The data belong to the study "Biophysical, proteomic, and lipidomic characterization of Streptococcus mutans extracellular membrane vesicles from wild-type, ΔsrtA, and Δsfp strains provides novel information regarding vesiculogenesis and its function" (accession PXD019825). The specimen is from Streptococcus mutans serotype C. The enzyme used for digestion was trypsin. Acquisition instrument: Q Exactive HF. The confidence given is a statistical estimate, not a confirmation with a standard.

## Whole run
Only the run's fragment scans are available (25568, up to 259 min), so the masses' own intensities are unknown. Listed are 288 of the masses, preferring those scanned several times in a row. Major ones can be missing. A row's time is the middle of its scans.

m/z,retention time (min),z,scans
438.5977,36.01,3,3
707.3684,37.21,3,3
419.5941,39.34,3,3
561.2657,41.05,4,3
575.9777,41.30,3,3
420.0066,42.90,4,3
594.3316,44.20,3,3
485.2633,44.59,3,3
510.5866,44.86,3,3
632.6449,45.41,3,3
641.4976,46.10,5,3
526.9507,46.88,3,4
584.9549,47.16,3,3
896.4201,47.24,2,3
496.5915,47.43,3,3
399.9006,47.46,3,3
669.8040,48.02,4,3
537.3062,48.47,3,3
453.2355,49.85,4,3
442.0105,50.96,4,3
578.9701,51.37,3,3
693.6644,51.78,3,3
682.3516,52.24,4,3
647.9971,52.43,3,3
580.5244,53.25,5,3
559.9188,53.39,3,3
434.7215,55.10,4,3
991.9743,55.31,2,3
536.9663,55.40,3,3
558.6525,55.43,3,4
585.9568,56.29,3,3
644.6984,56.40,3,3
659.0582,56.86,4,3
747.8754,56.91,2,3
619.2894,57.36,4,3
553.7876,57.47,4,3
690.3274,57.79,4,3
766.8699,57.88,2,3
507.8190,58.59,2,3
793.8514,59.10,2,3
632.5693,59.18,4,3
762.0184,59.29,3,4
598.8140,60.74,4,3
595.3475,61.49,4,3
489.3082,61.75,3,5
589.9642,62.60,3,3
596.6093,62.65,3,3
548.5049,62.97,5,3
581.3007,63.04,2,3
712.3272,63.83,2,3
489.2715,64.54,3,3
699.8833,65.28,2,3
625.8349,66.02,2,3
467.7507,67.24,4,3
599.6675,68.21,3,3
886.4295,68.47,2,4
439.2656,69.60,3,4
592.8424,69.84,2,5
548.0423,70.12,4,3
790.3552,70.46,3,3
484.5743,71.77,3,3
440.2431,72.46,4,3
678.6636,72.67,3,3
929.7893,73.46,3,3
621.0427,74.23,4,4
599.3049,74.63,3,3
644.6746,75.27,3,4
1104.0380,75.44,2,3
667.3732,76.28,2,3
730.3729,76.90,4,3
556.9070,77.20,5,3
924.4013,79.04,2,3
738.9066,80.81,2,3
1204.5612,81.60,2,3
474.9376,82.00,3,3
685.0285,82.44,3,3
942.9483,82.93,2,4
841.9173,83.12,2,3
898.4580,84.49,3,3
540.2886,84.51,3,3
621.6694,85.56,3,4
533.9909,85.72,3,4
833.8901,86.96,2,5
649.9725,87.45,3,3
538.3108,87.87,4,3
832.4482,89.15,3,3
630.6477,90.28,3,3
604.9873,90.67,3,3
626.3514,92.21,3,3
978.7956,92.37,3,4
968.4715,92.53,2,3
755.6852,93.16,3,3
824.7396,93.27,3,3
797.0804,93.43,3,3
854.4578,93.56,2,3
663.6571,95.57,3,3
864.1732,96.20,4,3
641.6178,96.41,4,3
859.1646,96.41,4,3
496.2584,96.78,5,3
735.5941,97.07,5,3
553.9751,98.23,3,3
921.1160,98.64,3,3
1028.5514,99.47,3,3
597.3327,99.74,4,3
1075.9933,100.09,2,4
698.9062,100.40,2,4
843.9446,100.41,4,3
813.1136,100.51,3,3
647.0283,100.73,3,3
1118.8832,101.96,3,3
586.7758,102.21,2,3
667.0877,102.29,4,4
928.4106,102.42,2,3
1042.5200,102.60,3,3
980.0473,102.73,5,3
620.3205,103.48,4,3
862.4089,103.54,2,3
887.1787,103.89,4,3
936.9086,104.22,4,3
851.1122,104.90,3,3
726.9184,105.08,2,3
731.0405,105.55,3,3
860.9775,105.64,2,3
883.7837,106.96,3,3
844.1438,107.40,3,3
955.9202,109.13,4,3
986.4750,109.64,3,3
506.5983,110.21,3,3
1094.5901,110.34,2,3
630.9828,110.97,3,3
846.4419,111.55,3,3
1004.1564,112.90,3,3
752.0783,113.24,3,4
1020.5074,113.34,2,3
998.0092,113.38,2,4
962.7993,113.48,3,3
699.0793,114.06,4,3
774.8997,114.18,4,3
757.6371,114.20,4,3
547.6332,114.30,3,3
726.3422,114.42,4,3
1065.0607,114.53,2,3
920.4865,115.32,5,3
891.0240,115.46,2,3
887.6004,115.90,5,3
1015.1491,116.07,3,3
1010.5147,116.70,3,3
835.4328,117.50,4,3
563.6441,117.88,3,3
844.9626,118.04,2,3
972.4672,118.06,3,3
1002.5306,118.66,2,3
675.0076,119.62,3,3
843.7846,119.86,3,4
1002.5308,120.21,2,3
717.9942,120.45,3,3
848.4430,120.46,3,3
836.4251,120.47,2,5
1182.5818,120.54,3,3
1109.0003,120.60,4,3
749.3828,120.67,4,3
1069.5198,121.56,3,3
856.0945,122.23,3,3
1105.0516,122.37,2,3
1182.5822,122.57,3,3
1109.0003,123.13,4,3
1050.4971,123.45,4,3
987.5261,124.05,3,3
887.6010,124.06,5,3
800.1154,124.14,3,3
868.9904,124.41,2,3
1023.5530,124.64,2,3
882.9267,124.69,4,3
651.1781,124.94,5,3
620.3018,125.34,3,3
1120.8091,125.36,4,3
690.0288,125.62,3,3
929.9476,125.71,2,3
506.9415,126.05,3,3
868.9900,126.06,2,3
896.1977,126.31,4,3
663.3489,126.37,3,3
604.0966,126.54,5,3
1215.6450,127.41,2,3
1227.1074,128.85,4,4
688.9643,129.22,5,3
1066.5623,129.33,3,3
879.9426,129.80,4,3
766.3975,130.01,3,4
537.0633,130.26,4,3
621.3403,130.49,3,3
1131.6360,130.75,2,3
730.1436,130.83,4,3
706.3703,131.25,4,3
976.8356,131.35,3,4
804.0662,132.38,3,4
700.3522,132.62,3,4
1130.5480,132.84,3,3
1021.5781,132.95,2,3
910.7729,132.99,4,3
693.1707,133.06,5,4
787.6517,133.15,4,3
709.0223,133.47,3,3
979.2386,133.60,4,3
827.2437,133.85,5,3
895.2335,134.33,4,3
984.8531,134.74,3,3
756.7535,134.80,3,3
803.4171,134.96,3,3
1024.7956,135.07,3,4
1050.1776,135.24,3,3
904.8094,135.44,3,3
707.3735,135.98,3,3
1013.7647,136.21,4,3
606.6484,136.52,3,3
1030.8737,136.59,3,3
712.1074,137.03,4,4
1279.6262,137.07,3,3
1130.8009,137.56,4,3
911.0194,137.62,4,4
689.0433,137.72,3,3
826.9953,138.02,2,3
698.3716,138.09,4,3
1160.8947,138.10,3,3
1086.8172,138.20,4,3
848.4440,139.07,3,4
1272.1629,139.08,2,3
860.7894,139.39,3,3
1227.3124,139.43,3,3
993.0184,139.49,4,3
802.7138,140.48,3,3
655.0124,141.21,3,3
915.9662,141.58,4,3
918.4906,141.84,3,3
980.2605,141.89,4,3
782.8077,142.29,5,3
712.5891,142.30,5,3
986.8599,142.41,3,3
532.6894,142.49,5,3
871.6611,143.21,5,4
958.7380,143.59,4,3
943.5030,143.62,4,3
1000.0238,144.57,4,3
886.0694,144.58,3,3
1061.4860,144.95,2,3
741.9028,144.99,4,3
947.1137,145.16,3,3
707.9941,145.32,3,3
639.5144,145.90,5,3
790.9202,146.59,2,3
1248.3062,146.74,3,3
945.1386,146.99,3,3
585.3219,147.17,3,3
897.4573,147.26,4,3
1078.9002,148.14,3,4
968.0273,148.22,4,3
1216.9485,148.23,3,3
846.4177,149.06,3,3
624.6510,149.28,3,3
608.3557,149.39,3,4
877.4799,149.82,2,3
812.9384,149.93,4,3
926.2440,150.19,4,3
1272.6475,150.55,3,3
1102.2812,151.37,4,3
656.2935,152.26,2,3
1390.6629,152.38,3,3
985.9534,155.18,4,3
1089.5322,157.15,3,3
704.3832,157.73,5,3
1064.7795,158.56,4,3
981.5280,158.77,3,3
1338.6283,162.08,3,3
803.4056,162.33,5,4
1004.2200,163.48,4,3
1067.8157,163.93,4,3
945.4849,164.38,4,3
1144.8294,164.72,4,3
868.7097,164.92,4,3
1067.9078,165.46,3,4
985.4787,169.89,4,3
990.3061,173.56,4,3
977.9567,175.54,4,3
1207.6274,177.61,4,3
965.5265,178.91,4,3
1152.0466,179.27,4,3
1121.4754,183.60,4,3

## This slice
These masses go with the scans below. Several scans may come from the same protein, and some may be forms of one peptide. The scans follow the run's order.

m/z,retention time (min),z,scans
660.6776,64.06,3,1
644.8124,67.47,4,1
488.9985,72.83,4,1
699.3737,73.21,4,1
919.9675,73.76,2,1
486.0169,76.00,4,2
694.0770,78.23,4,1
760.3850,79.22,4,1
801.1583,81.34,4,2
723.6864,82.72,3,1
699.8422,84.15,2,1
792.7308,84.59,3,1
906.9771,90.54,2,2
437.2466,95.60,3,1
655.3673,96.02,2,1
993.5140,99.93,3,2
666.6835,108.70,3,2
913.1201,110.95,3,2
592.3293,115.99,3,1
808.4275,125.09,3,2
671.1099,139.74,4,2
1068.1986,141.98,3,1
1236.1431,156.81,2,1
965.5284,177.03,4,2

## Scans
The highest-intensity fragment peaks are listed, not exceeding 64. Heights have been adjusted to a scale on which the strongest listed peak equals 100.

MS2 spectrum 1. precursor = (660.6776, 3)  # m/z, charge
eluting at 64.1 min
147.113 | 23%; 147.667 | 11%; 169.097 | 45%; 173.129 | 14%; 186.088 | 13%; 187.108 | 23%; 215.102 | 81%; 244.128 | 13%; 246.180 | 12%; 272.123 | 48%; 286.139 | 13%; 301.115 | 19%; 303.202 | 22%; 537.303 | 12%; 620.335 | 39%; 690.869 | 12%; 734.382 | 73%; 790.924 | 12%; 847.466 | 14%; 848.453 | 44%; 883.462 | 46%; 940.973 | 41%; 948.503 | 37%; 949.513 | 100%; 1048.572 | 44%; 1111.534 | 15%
Putative peptide: unidentified

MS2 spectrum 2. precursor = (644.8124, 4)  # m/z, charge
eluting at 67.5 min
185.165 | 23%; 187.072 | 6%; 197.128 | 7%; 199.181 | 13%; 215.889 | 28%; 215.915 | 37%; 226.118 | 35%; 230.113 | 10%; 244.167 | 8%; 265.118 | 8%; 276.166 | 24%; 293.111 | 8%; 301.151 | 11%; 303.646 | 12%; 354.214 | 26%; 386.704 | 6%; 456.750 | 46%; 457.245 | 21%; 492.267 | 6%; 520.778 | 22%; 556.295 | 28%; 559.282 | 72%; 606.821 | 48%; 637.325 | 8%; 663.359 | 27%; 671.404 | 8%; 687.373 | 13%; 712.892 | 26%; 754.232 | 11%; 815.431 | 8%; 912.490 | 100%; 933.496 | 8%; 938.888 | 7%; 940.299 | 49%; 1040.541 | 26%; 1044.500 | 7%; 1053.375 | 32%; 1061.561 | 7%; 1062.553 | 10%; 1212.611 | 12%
Putative peptide: YEDC[+57.0215]ADADLVVITAGAPQKPGETR
Assignment confidence: high
From: L-lactate dehydrogenase (ldh, P26283)
Assigned peaks:
- internal AD, 187.072
- internal PQ, 226.118
- internal TAG, 230.113
- a_2, 265.118
- y_2, 276.166
- b_2, 293.111
- internal TAGA, 301.151
- internal PQK, 354.214
- y_8++, 456.750
- y_9++, 492.267
- y_10++, 520.778
- y_11++, 556.295
- y_5, 559.282
- y_12++, 606.821
- internal PQKPGE, 637.325
- y_13++, 663.359
- y_6, 687.373
- y_14++, 712.892
- b_6, 754.232
- y_7, 815.431
- y_8, 912.490
- b_8, 940.299
- y_10, 1040.541
- b_9, 1053.375
- y_12, 1212.611

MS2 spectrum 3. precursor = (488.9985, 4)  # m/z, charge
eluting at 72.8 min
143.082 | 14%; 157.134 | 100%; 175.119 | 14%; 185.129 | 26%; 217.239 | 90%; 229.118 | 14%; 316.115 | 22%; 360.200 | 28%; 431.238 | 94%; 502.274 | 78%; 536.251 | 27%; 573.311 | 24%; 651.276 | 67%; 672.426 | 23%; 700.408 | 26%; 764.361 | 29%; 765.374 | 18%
Putative peptide: AIIDEAFSKEEFAAAARN
Assignment confidence: fairly high
From: L-lactate dehydrogenase (ldh, P26283)
Assigned peaks:
- internal AA, 143.082
- a_2, 157.134
- b_2, 185.129
- internal ID, 229.118
- internal DEA, 316.115
- y_3, 360.200
- y_4, 431.238
- y_5, 502.274
- y_6, 573.311

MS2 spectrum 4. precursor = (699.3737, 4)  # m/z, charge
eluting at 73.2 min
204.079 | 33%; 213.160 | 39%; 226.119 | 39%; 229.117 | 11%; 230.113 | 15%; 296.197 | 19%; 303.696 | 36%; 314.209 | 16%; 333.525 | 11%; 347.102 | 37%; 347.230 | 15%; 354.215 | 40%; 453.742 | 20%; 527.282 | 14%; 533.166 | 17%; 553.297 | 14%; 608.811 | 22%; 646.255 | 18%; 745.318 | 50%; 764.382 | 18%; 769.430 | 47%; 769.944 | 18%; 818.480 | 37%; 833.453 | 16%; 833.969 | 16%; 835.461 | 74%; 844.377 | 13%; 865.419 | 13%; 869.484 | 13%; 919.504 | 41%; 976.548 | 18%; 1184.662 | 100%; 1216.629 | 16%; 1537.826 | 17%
Putative peptide: C[+57.0215]ADADLVVITAGAPQKPGETRLDLVGK
Assignment confidence: fairly high
From: L-lactate dehydrogenase (ldh, P26283)
Assigned peaks:
- a_2, 204.079
- internal LV, 213.160
- internal PQ, 226.119
- internal DL, 229.117
- internal TAG, 230.113
- internal VIT-H2O, 296.197
- internal VIT, 314.209
- b_3, 347.102
- internal PQK, 354.215
- b_5, 533.166
- b_6, 646.255
- b_7, 745.318
- y_14++, 769.430
- y_16++, 833.453
- b_8, 844.377
- y_18++, 919.504
- y_11, 1184.662

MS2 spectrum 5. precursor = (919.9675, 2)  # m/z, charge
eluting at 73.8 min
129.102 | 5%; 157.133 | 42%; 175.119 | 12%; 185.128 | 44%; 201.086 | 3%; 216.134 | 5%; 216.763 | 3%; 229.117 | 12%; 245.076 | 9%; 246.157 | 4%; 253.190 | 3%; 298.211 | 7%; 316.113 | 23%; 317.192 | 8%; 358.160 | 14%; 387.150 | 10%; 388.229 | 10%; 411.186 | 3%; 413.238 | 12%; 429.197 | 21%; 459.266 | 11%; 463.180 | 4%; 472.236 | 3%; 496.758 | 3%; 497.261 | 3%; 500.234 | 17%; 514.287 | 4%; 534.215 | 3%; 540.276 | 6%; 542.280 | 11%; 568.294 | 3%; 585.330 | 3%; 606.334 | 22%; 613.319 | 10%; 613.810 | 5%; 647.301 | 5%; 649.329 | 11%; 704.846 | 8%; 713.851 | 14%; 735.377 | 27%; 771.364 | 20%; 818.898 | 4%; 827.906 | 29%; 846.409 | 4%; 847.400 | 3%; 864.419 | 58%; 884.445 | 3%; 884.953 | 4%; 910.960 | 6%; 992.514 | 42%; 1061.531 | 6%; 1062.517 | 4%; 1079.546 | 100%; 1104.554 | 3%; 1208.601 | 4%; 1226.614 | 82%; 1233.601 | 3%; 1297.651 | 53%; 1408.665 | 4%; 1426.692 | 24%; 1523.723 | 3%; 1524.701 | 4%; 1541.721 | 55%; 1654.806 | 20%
Compared with scan 3, this peptide measures about 114.04 Da lighter. Recurring here: that scan's b_2. Moved by the same mass: that scan's y_3 to 246.157 (y_2 here), y_4 to 317.192 (y_3 here), y_5 to 388.229 (y_4 here), y_6 to 459.266 (y_5 here).
Putative peptide: AIIDEAFSKEEFAAAAR
Assignment confidence: high
From: L-lactate dehydrogenase (ldh, P26283)
Assigned peaks:
- a_2, 157.133
- y_1, 175.119
- b_2, 185.128
- internal EA, 201.086
- internal SK, 216.134
- internal ID, 229.117
- internal DE, 245.076
- y_2, 246.157
- b_3, 298.211
- internal DEA, 316.113
- y_3, 317.192
- internal IDE, 358.160
- y_4, 388.229
- b_4, 413.238
- internal IDEA, 429.197
- y_5, 459.266
- internal DEAF, 463.180
- y_9++, 496.758
- y_9++ 13C, 497.261
- a_5, 514.287
- y_10++, 540.276
- b_5, 542.280
- y_6, 606.334
- b_6, 613.319
- y_11++, 613.810
- y_12++, 649.329
- y_13-H2O++, 704.846
- y_13++, 713.851
- y_7, 735.377
- y_14++, 771.364
- y_15-H2O++, 818.898
- y_15++, 827.906
- y_8-H2O, 846.409
- y_8-NH3, 847.400
- y_8, 864.419
- y_16++, 884.445
- y_16++ 13C, 884.953
- precursor-H2O++, 910.960
- y_9, 992.514
- y_10-H2O, 1061.531
- y_10-NH3, 1062.517
- y_10, 1079.546
- b_10, 1104.554
- y_11-H2O, 1208.601
- y_11, 1226.614
- b_11, 1233.601
- y_12, 1297.651
- y_13, 1426.692
- y_14-NH3, 1524.701
- y_14, 1541.721
- y_15, 1654.806

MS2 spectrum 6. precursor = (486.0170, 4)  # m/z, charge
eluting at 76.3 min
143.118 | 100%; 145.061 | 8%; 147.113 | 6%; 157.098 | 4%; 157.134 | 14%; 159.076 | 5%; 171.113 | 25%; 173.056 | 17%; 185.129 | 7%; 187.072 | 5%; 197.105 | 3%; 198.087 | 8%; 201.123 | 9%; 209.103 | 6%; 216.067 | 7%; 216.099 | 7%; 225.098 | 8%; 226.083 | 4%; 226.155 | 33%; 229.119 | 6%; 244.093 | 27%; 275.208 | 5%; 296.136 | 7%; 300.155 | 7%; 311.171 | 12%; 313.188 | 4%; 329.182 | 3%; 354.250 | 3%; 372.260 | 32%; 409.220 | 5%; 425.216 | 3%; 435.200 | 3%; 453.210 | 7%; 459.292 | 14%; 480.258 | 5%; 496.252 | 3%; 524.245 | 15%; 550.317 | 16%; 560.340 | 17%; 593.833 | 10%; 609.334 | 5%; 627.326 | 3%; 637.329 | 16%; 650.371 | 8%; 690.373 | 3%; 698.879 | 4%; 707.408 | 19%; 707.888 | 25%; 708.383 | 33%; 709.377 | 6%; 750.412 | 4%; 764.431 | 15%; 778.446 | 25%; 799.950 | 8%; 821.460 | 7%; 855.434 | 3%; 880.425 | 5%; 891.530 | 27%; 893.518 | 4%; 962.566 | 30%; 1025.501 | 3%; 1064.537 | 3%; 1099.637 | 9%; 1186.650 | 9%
Putative peptide: AVGDALDLSHALAFTSPKK
Assignment confidence: high
From: L-lactate dehydrogenase (ldh, P26283)
Assigned peaks:
- a_2, 143.118
- internal GD-CO, 145.061
- y_1, 147.113
- internal VG, 157.098
- internal AL-CO, 157.134
- internal DA-CO, 159.076
- b_2, 171.113
- internal GD, 173.056
- internal AL, 185.129
- internal DA, 187.072
- internal SH-CO, 197.105
- internal LS, 201.123
- internal HA, 209.103
- internal SH, 225.098
- internal PK, 226.155
- internal LD, 229.119
- internal GDA, 244.093
- y_2, 275.208
- internal SHA, 296.136
- internal DAL, 300.155
- internal SPK, 313.188
- y_3-H2O, 354.250
- y_3, 372.260
- internal LSHA, 409.220
- internal DLSH, 453.210
- y_4, 459.292
- y_10++, 550.317
- y_5, 560.340
- y_11++, 593.833
- y_12++, 650.371
- y_13-H2O++, 698.879
- y_6, 707.408
- y_13++, 707.888
- y_14++, 764.431
- y_7, 778.446
- y_15++, 799.950
- y_8, 891.530
- y_9, 962.566
- y_11, 1186.650

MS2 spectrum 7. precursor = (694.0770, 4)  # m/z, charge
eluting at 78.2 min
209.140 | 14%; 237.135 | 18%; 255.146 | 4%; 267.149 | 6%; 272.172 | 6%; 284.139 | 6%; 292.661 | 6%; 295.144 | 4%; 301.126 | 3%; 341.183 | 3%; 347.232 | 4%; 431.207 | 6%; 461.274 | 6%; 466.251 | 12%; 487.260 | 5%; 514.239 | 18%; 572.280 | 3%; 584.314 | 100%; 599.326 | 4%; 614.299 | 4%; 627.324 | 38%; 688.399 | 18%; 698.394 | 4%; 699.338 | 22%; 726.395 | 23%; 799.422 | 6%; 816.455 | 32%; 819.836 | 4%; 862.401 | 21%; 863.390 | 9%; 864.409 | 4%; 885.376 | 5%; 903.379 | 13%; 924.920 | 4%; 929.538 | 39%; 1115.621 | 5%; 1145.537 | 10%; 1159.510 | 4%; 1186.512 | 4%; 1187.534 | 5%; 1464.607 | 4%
Putative peptide: HVYNLVPSDKWSSDPWYDPSQPR
Assignment confidence: fairly high
From: LD-carboxypeptidase (IGS65_006985, A0AAX1K178)
Assigned peaks:
- a_2, 209.140
- b_2, 237.135
- y_2-NH3, 255.146
- y_2, 272.172
- internal PW, 284.139
- y_5++, 292.661
- y_4, 487.260
- b_4, 514.239
- y_5, 584.314
- a_5, 599.326
- b_5, 627.324
- a_6, 698.394
- y_6, 699.338
- b_6, 726.395
- y_7, 862.401
- y_9, 1145.537
- b_20++, 1187.534
Probably co-isolated: ASGGWLQNLNSLK/2 at m/z 694.37, with y_4 461.274, b_6 572.280, y_6 688.399, y_7 816.455, y_8 929.538, y_9 1115.621

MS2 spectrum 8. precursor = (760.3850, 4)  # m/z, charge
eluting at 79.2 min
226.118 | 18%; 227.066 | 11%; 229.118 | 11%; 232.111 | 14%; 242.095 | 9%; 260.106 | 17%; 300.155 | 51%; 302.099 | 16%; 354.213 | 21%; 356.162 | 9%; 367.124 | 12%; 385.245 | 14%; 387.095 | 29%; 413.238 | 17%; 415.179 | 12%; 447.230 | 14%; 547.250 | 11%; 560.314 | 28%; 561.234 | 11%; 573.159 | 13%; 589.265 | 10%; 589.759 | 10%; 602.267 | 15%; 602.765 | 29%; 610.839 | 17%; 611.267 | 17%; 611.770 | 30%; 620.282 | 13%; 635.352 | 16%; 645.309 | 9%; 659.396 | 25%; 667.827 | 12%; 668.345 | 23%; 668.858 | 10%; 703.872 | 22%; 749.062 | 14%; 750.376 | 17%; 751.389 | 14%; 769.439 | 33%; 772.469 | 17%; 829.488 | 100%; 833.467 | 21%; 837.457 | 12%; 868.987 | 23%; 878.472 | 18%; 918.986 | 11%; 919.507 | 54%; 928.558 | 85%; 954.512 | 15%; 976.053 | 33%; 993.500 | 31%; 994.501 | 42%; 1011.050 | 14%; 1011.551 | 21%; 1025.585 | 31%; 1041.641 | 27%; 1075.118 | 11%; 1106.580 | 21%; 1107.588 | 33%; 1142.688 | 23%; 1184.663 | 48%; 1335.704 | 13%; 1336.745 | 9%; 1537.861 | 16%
Against scan 4, this peptide measures about 244.05 Da heavier. Recurring here: scan 4's y_11, y_14++, y_16++ and y_18++.
Putative peptide: EDC[+57.0215]ADADLVVITAGAPQKPGETRLDLVGK
Assignment confidence: fairly high
From: L-lactate dehydrogenase (ldh, P26283)
Assigned peaks:
- internal GAP, 226.118
- b_2-H2O, 227.066
- internal ADL, 300.155
- internal DAD, 302.099
- internal PQK, 354.213
- internal VITA, 385.245
- b_3-H2O, 387.095
- internal DADL, 415.179
- b_5-H2O, 573.159
- y_14++, 769.439
- y_16++, 833.467
- y_17++, 868.987
- y_18++, 919.507
- y_19++, 976.053
- y_20++, 1025.585
- y_21++, 1075.118
- y_11, 1184.663
- y_14, 1537.861

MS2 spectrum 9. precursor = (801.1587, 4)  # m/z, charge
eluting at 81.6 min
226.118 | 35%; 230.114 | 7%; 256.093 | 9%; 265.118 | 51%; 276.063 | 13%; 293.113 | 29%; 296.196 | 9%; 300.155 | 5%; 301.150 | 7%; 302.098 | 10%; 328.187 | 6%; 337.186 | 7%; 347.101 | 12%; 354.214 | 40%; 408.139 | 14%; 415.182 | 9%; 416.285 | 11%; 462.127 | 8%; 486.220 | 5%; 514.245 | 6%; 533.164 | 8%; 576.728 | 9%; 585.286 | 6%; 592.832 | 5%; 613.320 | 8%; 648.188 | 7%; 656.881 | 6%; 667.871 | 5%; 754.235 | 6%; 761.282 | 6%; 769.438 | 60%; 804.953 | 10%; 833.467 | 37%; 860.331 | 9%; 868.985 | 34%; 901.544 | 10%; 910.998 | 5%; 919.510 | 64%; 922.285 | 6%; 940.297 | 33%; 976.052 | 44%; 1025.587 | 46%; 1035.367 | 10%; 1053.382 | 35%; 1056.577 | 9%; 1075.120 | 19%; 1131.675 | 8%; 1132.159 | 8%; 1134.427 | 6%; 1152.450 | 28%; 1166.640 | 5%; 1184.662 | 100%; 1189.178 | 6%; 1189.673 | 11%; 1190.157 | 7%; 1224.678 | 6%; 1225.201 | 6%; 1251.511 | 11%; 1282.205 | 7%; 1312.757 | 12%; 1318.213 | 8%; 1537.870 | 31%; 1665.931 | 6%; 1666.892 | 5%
Relative to scan 8, the neutral mass is about 163.09 Da heavier. Recurring here: that scan's y_14, y_14++, y_16++, y_17++, y_18++, y_19++, y_20++ and y_21++.
Putative peptide: YEDC[+57.0215]ADADLVVITAGAPQKPGETRLDLVGK
Assignment confidence: high
From: L-lactate dehydrogenase (ldh, P26283)
Assigned peaks:
- internal PQ, 226.118
- internal TAG, 230.114
- a_2, 265.118
- internal DC[+57.0215], 276.063
- b_2, 293.113
- internal ADL, 300.155
- internal TAGA, 301.150
- internal DAD, 302.098
- internal DLV, 328.187
- internal DC[+57.0215]A, 347.101
- internal PQK, 354.214
- b_3, 408.139
- internal DADL, 415.182
- y_4, 416.285
- internal DC[+57.0215]AD, 462.127
- y_11++, 592.832
- y_12++, 656.881
- b_6, 754.235
- y_14++, 769.438
- y_15++, 804.953
- y_16++, 833.467
- y_17++, 868.985
- y_8, 901.544
- y_18-NH3++, 910.998
- y_18++, 919.510
- b_8-H2O, 922.285
- b_8, 940.297
- y_19++, 976.052
- y_20++, 1025.587
- b_9-H2O, 1035.367
- b_9, 1053.382
- y_21++, 1075.120
- b_10, 1152.450
- y_11, 1184.662
- y_23++, 1189.178
- y_23++ 13C, 1189.673
- b_11, 1251.511
- y_25++, 1282.205
- y_12, 1312.757
- y_14, 1537.870
- y_16, 1665.931

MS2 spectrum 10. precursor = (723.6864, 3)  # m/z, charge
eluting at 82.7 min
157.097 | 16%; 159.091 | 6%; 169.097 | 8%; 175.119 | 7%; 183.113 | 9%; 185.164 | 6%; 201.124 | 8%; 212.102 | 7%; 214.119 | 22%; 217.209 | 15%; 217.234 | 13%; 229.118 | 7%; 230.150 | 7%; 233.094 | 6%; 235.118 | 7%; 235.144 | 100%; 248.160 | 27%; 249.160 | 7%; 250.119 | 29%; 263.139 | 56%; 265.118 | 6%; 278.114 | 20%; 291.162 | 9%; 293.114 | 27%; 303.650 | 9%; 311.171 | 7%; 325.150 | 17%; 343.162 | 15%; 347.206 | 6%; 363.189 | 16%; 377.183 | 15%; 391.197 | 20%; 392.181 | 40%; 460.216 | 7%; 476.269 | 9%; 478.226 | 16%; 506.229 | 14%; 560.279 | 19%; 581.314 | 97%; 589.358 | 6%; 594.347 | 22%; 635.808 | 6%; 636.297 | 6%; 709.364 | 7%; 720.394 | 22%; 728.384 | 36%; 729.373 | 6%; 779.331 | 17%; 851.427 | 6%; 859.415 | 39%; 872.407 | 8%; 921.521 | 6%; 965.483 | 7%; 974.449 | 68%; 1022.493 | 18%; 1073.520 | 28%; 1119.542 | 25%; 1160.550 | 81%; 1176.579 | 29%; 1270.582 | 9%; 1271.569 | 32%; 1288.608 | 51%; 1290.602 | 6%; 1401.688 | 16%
Putative peptide: VYEVNYIQSVDMFPHTAR
Assignment confidence: high
From: Uncharacterized RNA methyltransferase SMU_1779c (SMU_1779c, Q8DSK3)
Assigned peaks:
- y_1, 175.119
- internal EV-CO, 201.124
- internal VN, 214.119
- internal EV, 229.118
- internal PH, 235.118
- a_2, 235.144
- internal NY-CO, 250.119
- b_2, 263.139
- internal YE-CO, 265.118
- internal NY, 278.114
- y_5++, 291.162
- internal YE, 293.114
- internal EVN-H2O, 325.150
- internal EVN, 343.162
- y_3, 347.206
- internal VNY, 377.183
- internal NYI, 391.197
- b_3, 392.181
- y_5, 581.314
- y_11-H2O++, 635.808
- y_11-NH3++, 636.297
- y_6, 728.384
- y_7, 859.415
- y_8, 974.449
- y_9, 1073.520
- y_10, 1160.550
- y_11-NH3, 1271.569
- y_11, 1288.608
- y_12, 1401.688

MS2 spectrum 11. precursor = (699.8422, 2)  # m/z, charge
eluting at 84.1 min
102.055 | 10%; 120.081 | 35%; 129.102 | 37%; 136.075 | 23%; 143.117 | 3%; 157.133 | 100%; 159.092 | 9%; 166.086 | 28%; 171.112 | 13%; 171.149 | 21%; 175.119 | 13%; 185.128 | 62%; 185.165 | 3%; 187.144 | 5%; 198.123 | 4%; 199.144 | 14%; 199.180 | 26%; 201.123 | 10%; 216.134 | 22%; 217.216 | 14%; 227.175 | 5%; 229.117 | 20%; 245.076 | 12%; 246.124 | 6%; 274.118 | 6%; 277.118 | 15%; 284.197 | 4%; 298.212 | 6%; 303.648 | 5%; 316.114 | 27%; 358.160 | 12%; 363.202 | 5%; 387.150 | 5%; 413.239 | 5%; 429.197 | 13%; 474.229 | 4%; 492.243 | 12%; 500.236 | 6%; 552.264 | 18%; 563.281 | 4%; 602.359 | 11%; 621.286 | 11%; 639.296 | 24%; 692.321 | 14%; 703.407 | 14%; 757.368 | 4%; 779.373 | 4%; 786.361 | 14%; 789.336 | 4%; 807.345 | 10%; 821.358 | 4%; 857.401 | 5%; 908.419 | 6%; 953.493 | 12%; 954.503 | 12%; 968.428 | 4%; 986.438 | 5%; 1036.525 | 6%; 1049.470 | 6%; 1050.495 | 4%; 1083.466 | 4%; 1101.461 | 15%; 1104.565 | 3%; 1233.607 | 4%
Compared with scan 5, the neutral mass is about 440.25 Da lighter. The peaks in common include that scan's b_2, b_3, b_4, b_10 and b_11. Moved by the same mass: scan 5's y_6 to 166.086 (y_1 here), y_9 to 552.264 (y_4 here), y_10 to 639.296 (y_5 here), y_11 to 786.361 (y_6 here), y_12 to 857.401 (y_7 here).
Putative peptide: AIIDEAFSKEEF
Assignment confidence: high
From: L-lactate dehydrogenase (ldh, P26283)
Assigned peaks:
- imm E, 102.055
- imm F, 120.081
- a_2, 157.133
- y_1, 166.086
- b_2, 185.128
- internal SK-H2O, 198.123
- internal II-CO, 199.180
- internal ID-CO, 201.123
- internal SK, 216.134
- internal II, 227.175
- internal ID, 229.117
- internal DE, 245.076
- y_2-H2O, 277.118
- b_3, 298.212
- internal DEA, 316.114
- internal IDE, 358.160
- internal FSK, 363.202
- b_4, 413.239
- internal IDEA, 429.197
- internal FSKE, 492.243
- y_4, 552.264
- y_5-H2O, 621.286
- y_5, 639.296
- y_6, 786.361
- y_7, 857.401
- y_8-H2O, 968.428
- y_8, 986.438
- y_9-H2O, 1083.466
- y_9, 1101.461
- b_10, 1104.565
- b_11, 1233.607

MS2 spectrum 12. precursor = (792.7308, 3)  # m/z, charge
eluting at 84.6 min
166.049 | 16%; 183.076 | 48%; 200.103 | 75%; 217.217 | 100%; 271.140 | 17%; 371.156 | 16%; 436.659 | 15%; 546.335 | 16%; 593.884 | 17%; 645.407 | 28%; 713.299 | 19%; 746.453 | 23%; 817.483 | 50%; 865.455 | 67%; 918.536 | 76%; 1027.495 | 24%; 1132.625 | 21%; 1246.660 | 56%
Putative peptide: AQANFDPASDINDVTATVSGVRK
Assignment confidence: fairly high
From: Uncharacterized protein (SMU_503c, Q8DVI5)
Assigned peaks:
- b_2-NH3, 183.076
- b_2, 200.103
- b_3, 271.140
- internal DPAS, 371.156
- y_5, 546.335
- y_6, 645.407
- y_7, 746.453
- y_8, 817.483
- y_17++, 865.455
- y_9, 918.536
- y_11, 1132.625
- y_12, 1246.660

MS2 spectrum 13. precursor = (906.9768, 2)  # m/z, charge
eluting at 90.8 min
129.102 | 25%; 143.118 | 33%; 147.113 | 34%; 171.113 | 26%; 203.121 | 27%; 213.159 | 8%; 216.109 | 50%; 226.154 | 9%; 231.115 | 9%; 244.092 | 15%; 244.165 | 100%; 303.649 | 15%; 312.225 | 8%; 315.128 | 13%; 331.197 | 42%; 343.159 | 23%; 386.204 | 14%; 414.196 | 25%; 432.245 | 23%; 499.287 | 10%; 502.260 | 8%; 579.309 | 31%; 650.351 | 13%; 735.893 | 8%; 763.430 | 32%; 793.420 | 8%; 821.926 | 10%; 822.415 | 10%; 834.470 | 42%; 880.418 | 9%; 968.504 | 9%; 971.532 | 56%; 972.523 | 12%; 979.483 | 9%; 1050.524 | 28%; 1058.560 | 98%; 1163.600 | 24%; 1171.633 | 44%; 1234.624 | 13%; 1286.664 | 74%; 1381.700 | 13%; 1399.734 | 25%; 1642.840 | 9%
Relative to scan 6, this peptide measures about 128.10 Da lighter. Shared peaks include that scan's b_2 and y_1. Shifted by that mass: scan 6's y_3 to 244.165 (y_2 here), y_4 to 331.197 (y_3 here), y_5 to 432.245 (y_4 here), y_6 to 579.309 (y_5 here), y_7 to 650.351 (y_6 here).
Putative peptide: AVGDALDLSHALAFTSPK
Assignment confidence: high
From: L-lactate dehydrogenase (ldh, P26283)
Assigned peaks:
- y_1-H2O, 129.102
- a_2, 143.118
- y_1, 147.113
- b_2, 171.113
- y_2-H2O, 226.154
- internal GDA, 244.092
- y_2, 244.165
- y_3, 331.197
- b_4, 343.159
- a_5, 386.204
- b_5, 414.196
- y_4, 432.245
- y_5, 579.309
- y_6, 650.351
- y_14++, 735.893
- y_7, 763.430
- y_15++, 793.420
- y_16++, 821.926
- y_8, 834.470
- y_9, 971.532
- b_10, 979.483
- b_11, 1050.524
- y_10, 1058.560
- b_12, 1163.600
- y_11, 1171.633
- b_13, 1234.624
- y_12, 1286.664
- b_14, 1381.700
- y_13, 1399.734
- y_16, 1642.840

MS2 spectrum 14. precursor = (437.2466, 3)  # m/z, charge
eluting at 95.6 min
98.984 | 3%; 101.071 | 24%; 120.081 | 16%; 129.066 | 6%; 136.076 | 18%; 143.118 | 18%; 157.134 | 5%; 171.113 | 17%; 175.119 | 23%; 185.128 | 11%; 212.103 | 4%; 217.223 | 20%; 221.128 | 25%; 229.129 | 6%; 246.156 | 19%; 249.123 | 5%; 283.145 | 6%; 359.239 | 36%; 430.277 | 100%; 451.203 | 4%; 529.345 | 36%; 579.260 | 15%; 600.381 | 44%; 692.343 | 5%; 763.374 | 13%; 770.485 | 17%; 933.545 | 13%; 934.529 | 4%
Putative peptide: GATFYGIAVALAR
Assignment confidence: high
From: L-lactate dehydrogenase (ldh, P26283)
Assigned peaks:
- a_2, 101.071
- imm F, 120.081
- b_2, 129.066
- imm Y, 136.076
- internal GI-CO, 143.118
- internal IA-CO, 157.134
- internal GI, 171.113
- y_1, 175.119
- internal IA, 185.128
- b_3-H2O, 212.103
- internal TF-CO, 221.128
- y_2-NH3, 229.129
- y_2, 246.156
- internal TF, 249.123
- y_3, 359.239
- y_4, 430.277
- y_5, 529.345
- b_6-H2O, 579.260
- y_6, 600.381
- b_7-H2O, 692.343
- b_8-H2O, 763.374
- y_8, 770.485
- y_9, 933.545

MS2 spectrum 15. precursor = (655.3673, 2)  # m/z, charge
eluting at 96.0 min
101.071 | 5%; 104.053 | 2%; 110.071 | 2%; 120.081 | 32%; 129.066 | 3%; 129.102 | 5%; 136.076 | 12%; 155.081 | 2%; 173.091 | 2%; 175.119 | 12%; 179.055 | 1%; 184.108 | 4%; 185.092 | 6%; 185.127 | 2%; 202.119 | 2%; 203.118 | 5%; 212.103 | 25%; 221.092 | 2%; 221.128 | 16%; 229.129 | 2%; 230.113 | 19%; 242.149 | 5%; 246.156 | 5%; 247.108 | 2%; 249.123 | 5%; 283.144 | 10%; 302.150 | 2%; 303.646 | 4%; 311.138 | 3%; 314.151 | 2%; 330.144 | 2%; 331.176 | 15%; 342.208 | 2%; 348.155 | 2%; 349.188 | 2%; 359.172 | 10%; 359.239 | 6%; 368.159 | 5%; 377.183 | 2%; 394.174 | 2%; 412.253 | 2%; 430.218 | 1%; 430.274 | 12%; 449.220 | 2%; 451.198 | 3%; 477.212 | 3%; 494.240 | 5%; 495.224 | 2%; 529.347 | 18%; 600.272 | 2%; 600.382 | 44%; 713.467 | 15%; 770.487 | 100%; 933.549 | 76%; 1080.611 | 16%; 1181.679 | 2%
Same neutral mass as scan 14, in a different charge state and at about the same time. Recurring here: scan 14's y_1, y_2, y_3, y_4, y_5, y_6, y_8 and y_9.
Putative peptide: GATFYGIAVALAR
Assignment confidence: high
From: L-lactate dehydrogenase (ldh, P26283)
Assigned peaks:
- a_2, 101.071
- imm F, 120.081
- b_2, 129.066
- imm Y, 136.076
- internal AT-H2O, 155.081
- internal AT, 173.091
- y_1, 175.119
- internal IA, 185.127
- a_3, 202.119
- b_3-H2O, 212.103
- internal YG, 221.092
- internal TF-CO, 221.128
- y_2-NH3, 229.129
- b_3, 230.113
- internal GIA, 242.149
- y_2, 246.156
- internal TF, 249.123
- internal FY-CO, 283.144
- internal FY, 311.138
- y_3-NH3, 342.208
- a_4, 349.188
- b_4-H2O, 359.172
- y_3, 359.239
- internal FYG, 368.159
- b_4, 377.183
- y_4, 430.274
- y_5, 529.347
- y_6, 600.382
- y_7, 713.467
- y_8, 770.487
- y_9, 933.549
- y_10, 1080.611
- y_11, 1181.679

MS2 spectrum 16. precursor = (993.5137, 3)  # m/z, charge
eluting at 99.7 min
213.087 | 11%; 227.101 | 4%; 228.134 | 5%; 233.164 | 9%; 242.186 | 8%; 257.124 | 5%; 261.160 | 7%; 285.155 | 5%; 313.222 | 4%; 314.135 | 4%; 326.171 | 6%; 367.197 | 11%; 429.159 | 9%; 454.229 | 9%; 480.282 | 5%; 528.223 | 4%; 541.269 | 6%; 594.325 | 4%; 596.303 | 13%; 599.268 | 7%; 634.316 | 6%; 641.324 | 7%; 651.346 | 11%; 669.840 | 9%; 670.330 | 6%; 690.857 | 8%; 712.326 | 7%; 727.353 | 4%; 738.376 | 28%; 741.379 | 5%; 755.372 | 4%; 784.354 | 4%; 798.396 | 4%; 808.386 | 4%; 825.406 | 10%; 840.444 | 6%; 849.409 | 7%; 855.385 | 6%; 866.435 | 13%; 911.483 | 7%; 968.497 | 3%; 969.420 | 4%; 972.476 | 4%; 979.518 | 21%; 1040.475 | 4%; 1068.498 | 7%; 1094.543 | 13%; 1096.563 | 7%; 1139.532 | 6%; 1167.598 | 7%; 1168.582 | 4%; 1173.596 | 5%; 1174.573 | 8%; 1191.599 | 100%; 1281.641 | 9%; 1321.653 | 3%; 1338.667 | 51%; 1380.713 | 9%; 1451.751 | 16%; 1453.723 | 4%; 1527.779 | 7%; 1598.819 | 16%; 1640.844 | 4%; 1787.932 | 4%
Putative peptide: IKAPESDVAGQANVFIFPDLQSGNIGYK
Assignment confidence: high
From: Phosphate acetyltransferase (pta, A0AAX1K515)
Assigned peaks:
- internal PD, 213.087
- internal PE, 227.101
- internal NI, 228.134
- b_2, 242.186
- internal AGQ, 257.124
- b_5-H2O++, 261.160
- internal ANV, 285.155
- b_3, 313.222
- internal PES, 314.135
- internal PDL, 326.171
- y_3, 367.197
- internal PESD, 429.159
- internal PDLQ, 454.229
- y_4, 480.282
- y_5, 594.325
- y_11++, 596.303
- internal PESDVA, 599.268
- y_6-NH3, 634.316
- b_13++, 641.324
- y_6, 651.346
- y_12++, 669.840
- b_14++, 690.857
- y_7, 738.376
- b_7, 741.379
- b_8, 840.444
- y_8-NH3, 849.409
- y_8, 866.435
- b_9, 911.483
- b_10, 968.497
- y_9, 979.518
- y_10, 1094.543
- b_11, 1096.563
- b_12, 1167.598
- y_22-NH3++, 1168.582
- y_11-H2O, 1173.596
- y_11-NH3, 1174.573
- y_11, 1191.599
- b_13, 1281.641
- y_12, 1338.667
- b_14, 1380.713
- y_13, 1451.751
- b_15, 1527.779
- y_14, 1598.819
- b_17, 1787.932

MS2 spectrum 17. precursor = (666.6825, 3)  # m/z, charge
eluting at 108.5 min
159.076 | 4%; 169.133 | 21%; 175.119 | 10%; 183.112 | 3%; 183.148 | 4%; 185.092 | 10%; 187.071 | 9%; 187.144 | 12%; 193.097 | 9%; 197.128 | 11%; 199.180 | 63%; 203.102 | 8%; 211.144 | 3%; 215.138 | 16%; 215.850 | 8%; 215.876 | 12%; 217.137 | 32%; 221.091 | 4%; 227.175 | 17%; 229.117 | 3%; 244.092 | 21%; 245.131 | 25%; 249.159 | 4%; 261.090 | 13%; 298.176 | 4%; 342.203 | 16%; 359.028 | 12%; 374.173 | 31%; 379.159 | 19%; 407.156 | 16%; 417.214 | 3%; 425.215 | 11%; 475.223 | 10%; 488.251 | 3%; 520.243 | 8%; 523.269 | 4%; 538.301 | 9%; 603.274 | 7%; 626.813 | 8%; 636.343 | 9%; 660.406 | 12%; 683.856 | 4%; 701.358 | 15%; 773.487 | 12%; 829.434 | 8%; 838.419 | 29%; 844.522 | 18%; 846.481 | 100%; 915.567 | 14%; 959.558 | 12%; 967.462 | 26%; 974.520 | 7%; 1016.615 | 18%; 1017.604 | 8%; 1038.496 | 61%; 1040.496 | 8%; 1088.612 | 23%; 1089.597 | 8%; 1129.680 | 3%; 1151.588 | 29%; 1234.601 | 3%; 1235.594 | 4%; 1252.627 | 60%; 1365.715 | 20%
Putative peptide: LLDAGYITIAEHYISYR
Assignment confidence: high
From: ATP-cone domain-containing protein (IGS65_003270, A0AAX1K463)
Assigned peaks:
- internal DA-CO, 159.076
- y_1, 175.119
- internal DA, 187.071
- internal IT-CO, 187.144
- internal GY-CO, 193.097
- internal IT-H2O, 197.128
- a_2, 199.180
- internal IT, 215.138
- internal GY, 221.091
- b_2, 227.175
- internal LD, 229.117
- internal DAG, 244.092
- b_3, 342.203
- internal DAGY, 407.156
- y_3, 425.215
- y_7-H2O++, 475.223
- y_4, 538.301
- y_10++, 626.813
- y_5, 701.358
- b_8-H2O, 829.434
- y_6, 838.419
- y_7, 967.462
- y_8, 1038.496
- y_9, 1151.588
- y_10-H2O, 1234.601
- y_10-NH3, 1235.594
- y_10, 1252.627
- y_11, 1365.715

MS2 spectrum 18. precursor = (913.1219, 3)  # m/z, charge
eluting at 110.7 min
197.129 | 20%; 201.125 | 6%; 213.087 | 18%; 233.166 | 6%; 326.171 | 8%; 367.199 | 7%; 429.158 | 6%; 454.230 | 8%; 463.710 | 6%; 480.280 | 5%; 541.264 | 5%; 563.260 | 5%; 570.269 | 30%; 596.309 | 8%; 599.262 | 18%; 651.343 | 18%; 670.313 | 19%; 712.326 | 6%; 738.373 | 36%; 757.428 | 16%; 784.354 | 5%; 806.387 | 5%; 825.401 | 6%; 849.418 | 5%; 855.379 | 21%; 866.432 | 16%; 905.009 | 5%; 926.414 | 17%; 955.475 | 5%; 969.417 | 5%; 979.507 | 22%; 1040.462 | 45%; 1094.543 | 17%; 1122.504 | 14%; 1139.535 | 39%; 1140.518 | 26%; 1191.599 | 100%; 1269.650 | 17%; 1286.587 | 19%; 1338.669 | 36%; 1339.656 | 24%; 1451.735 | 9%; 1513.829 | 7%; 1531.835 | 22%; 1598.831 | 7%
Relative to scan 16, this peptide measures about 241.18 Da lighter. Shared peaks include that scan's y_8, y_9, y_10, y_11, y_11++, y_12, y_13 and y_14. Shifted by that mass: scan 16's b_8 to 599.262 (b_6 here), b_9 to 670.313 (b_7 here), b_11 to 855.379 (b_9 here), b_12 to 926.414 (b_10 here), b_13 to 1040.462 (b_11 here).
Putative peptide: APESDVAGQANVFIFPDLQSGNIGYK
Assignment confidence: high
From: Phosphate acetyltransferase (pta, A0AAX1K515)
Assigned peaks:
- internal PD, 213.087
- y_6++, 326.171
- y_3, 367.199
- internal PESD, 429.158
- internal PDLQ, 454.230
- y_4, 480.280
- y_11++, 596.309
- b_6, 599.262
- y_6, 651.343
- b_7, 670.313
- y_7, 738.373
- y_8-NH3, 849.418
- b_9, 855.379
- y_8, 866.432
- b_10, 926.414
- y_9, 979.507
- b_11, 1040.462
- y_10, 1094.543
- b_12-NH3, 1122.504
- b_12, 1139.535
- y_11, 1191.599
- b_13, 1286.587
- y_12, 1338.669
- y_13, 1451.735
- y_14, 1598.831

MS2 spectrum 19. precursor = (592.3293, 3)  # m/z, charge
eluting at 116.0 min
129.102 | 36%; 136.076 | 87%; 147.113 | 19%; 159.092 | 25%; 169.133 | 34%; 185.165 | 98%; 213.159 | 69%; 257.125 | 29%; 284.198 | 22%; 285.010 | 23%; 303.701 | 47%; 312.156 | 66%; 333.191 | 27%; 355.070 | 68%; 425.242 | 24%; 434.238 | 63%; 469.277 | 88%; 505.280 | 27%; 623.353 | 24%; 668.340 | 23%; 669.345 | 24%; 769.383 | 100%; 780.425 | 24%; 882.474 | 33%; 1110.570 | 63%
Putative peptide: LVAANPVDILTYATWK
Assignment confidence: high
From: L-lactate dehydrogenase (ldh, P26283)
Assigned peaks:
- y_1-H2O, 129.102
- imm Y, 136.076
- y_1, 147.113
- imm W, 159.092
- a_2, 185.165
- b_2, 213.159
- internal AAN, 257.125
- b_3, 284.198
- internal PVD, 312.156
- y_2, 333.191
- internal PVDI, 425.242
- y_3, 434.238
- b_5, 469.277
- y_4, 505.280
- y_5, 668.340
- y_6, 769.383
- b_8, 780.425
- y_7, 882.474
- y_9, 1110.570

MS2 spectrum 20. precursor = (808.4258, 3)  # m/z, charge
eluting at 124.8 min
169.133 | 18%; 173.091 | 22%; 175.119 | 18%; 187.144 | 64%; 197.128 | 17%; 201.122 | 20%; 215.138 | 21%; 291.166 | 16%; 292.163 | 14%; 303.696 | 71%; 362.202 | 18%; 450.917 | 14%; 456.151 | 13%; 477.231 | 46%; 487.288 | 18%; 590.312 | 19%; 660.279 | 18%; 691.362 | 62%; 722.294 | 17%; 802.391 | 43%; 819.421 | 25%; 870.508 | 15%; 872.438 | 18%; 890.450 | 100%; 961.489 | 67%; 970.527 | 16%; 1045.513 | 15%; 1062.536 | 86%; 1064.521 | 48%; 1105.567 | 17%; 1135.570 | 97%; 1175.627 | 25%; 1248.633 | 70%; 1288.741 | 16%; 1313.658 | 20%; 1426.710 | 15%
Putative peptide: GSSAEDIYKLAIITAAQTLDNTK
Assignment confidence: high
From: Phosphate acetyltransferase (pta, A0AAX1K515)
Assigned peaks:
- y_3-NH3++, 173.091
- internal IT-CO, 187.144
- internal IT-H2O, 197.128
- internal IT, 215.138
- internal YK, 292.163
- y_3, 362.202
- y_4, 477.231
- y_5, 590.312
- b_7, 660.279
- y_6, 691.362
- y_7-NH3, 802.391
- y_7, 819.421
- y_8-H2O, 872.438
- y_8, 890.450
- y_9, 961.489
- y_10-NH3, 1045.513
- y_10, 1062.536
- b_10, 1064.521
- b_11, 1135.570
- y_11, 1175.627
- b_12, 1248.633

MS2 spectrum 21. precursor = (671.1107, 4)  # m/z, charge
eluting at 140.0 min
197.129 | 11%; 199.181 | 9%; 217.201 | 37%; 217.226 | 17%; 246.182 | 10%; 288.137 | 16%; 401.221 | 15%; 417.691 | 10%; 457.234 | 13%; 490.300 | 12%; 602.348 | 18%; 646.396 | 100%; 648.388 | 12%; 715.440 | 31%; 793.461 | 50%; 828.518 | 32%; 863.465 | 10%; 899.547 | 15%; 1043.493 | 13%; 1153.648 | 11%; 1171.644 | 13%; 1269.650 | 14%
Putative peptide: GKATIEDAEQLLKDVNYFGVMLVK
Assignment confidence: fairly high
From: Phosphate acetyltransferase (pta, A0AAX1K515)
Assigned peaks:
- y_2, 246.182
- internal GVM, 288.137
- internal GVML, 401.221
- y_4, 490.300
- y_6, 646.396
- y_7, 793.461
- b_16++, 863.465
- b_10, 1043.493
- b_12, 1269.650

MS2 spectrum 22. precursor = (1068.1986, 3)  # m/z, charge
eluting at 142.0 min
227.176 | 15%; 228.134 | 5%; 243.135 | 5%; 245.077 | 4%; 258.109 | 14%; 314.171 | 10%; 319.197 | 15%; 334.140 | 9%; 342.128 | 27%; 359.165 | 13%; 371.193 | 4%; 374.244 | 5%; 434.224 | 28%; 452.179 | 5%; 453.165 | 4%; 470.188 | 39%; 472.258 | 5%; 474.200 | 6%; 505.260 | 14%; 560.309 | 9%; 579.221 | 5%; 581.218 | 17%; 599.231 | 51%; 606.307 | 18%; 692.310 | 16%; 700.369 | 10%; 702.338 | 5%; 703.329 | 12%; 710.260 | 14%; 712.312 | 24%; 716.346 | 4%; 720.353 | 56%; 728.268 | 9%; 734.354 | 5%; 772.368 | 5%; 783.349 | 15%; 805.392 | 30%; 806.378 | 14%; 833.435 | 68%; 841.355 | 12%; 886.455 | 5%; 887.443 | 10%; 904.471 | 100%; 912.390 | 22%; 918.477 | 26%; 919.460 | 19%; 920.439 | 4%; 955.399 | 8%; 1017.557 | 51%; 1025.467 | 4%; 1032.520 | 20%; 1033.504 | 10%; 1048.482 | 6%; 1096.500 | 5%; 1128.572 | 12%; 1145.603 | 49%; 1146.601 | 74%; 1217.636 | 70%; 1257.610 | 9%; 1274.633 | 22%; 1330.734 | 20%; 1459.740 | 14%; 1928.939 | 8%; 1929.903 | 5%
Putative peptide: LIFADC[+71.0371]AINIEPDEQELAEIAINTADTAK
Assignment confidence: fairly high
From: Phosphate acetyltransferase (pta, A0AAX1K515)
Assigned peaks:
- b_2, 227.176
- internal IN, 228.134
- internal IE, 243.135
- internal DE, 245.077
- internal EQ, 258.109
- internal ELA, 314.171
- y_3, 319.197
- internal FAD, 334.140
- internal EPD, 342.128
- internal QEL, 371.193
- b_3, 374.244
- y_4, 434.224
- internal PDEQ, 470.188
- internal DC[+71.0371]AI, 474.200
- y_5, 505.260
- b_5, 560.309
- internal PDEQE, 599.231
- y_6, 606.307
- y_7-H2O, 702.338
- y_7-NH3, 703.329
- internal PDEQEL, 712.312
- b_6-H2O, 716.346
- y_7, 720.353
- b_6, 734.354
- b_7, 805.392
- y_8, 833.435
- y_9-H2O, 886.455
- y_9-NH3, 887.443
- y_9, 904.471
- b_8, 918.477
- y_10, 1017.557
- b_9, 1032.520
- b_10-NH3, 1128.572
- b_10, 1145.603
- y_11, 1146.601
- y_12, 1217.636
- b_11-NH3, 1257.610
- b_11, 1274.633
- y_13, 1330.734
- y_18, 1928.939

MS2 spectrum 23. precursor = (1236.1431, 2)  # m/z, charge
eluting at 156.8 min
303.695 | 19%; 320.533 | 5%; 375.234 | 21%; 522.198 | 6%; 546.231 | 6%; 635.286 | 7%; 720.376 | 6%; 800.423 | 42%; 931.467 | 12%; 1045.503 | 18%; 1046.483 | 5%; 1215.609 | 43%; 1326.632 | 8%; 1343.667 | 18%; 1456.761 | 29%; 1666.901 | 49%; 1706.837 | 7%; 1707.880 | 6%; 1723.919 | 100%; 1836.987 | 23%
Putative peptide: LGMFDAIGPILQGLNMPVNDLSR
Assignment confidence: fairly high
From: Phosphate acetyltransferase (pta, A0AAX1K515)
Assigned peaks:
- y_3, 375.234
- b_5-H2O, 546.231
- b_6, 635.286
- y_13-NH3++, 720.376
- y_7, 800.423
- y_8, 931.467
- y_9, 1045.503
- y_11, 1215.609
- y_12-NH3, 1326.632
- y_12, 1343.667
- y_13, 1456.761
- y_15, 1666.901
- y_16, 1723.919
- y_17, 1836.987

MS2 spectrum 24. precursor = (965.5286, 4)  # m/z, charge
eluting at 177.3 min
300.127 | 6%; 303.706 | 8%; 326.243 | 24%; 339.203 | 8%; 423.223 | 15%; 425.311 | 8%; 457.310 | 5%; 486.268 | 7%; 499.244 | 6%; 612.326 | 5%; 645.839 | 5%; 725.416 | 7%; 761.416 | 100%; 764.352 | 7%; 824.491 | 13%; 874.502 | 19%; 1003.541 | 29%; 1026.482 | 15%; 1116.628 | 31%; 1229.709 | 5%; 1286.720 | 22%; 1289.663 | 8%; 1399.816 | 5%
Putative peptide: VILVGDGAVGSSYAFALVNQGIAQELGIIEIPQLFEK
Assignment confidence: fairly high
From: L-lactate dehydrogenase (ldh, P26283)
Assigned peaks:
- internal NQG, 300.127
- b_3, 326.243
- internal IPQ, 339.203
- y_3, 423.223
- b_4, 425.311
- internal PQLF, 486.268
- b_8, 725.416
- y_6, 761.416
- b_9, 824.491
- y_7, 874.502
- y_8, 1003.541
- y_9, 1116.628
- y_10, 1229.709
- y_11, 1286.720
- b_14, 1289.663
- y_12, 1399.816

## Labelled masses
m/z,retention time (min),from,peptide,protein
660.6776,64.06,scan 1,unknown,-
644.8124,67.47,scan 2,YEDC[+57.0215]ADADLVVITAGAPQKPGETR,ldh
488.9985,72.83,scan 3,AIIDEAFSKEEFAAAARN,ldh
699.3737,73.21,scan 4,C[+57.0215]ADADLVVITAGAPQKPGETRLDLVGK,ldh
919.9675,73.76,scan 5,AIIDEAFSKEEFAAAAR,ldh
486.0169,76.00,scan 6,AVGDALDLSHALAFTSPKK,ldh
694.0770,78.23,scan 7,HVYNLVPSDKWSSDPWYDPSQPR,LD-carboxypeptidase (A0AAX1K178)
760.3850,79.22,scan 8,EDC[+57.0215]ADADLVVITAGAPQKPGETRLDLVGK,ldh
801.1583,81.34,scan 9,YEDC[+57.0215]ADADLVVITAGAPQKPGETRLDLVGK,ldh
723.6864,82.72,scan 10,VYEVNYIQSVDMFPHTAR,SMU_1779c
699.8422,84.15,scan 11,AIIDEAFSKEEF,ldh
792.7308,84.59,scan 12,AQANFDPASDINDVTATVSGVRK,Uncharacterized protein (Q8DVI5)
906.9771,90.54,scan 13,AVGDALDLSHALAFTSPK,ldh
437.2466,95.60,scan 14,GATFYGIAVALAR,ldh
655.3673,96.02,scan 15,GATFYGIAVALAR,ldh
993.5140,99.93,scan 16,IKAPESDVAGQANVFIFPDLQSGNIGYK,pta
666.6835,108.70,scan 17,LLDAGYITIAEHYISYR,ATP-cone domain-containing protein (A0AAX1K463)
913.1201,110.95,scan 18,APESDVAGQANVFIFPDLQSGNIGYK,pta
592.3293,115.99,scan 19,LVAANPVDILTYATWK,ldh
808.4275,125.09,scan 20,GSSAEDIYKLAIITAAQTLDNTK,pta
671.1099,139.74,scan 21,GKATIEDAEQLLKDVNYFGVMLVK,pta
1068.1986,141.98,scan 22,LIFADC[+71.0371]AINIEPDEQELAEIAINTADTAK,pta
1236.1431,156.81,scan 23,LGMFDAIGPILQGLNMPVNDLSR,pta
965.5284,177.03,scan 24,VILVGDGAVGSSYAFALVNQGIAQELGIIEIPQLFEK,ldh

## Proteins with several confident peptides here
- Scans 2, 3, 4, 5, 6, 8, 9, 11, 13, 14, 15, 19 and 24: 12 peptides of L-lactate dehydrogenase (ldh, P26283). These scans cover residues 10-65, 71-100, 122-137, 233-245 and 311-328 of its 328 residues.
- Scans 16, 18, 20, 21, 22 and 23: 6 peptides of Phosphate acetyltransferase (pta, A0AAX1K515). These scans cover residues 93-116, 166-194, 254-281 and 286-331 of its 331 residues.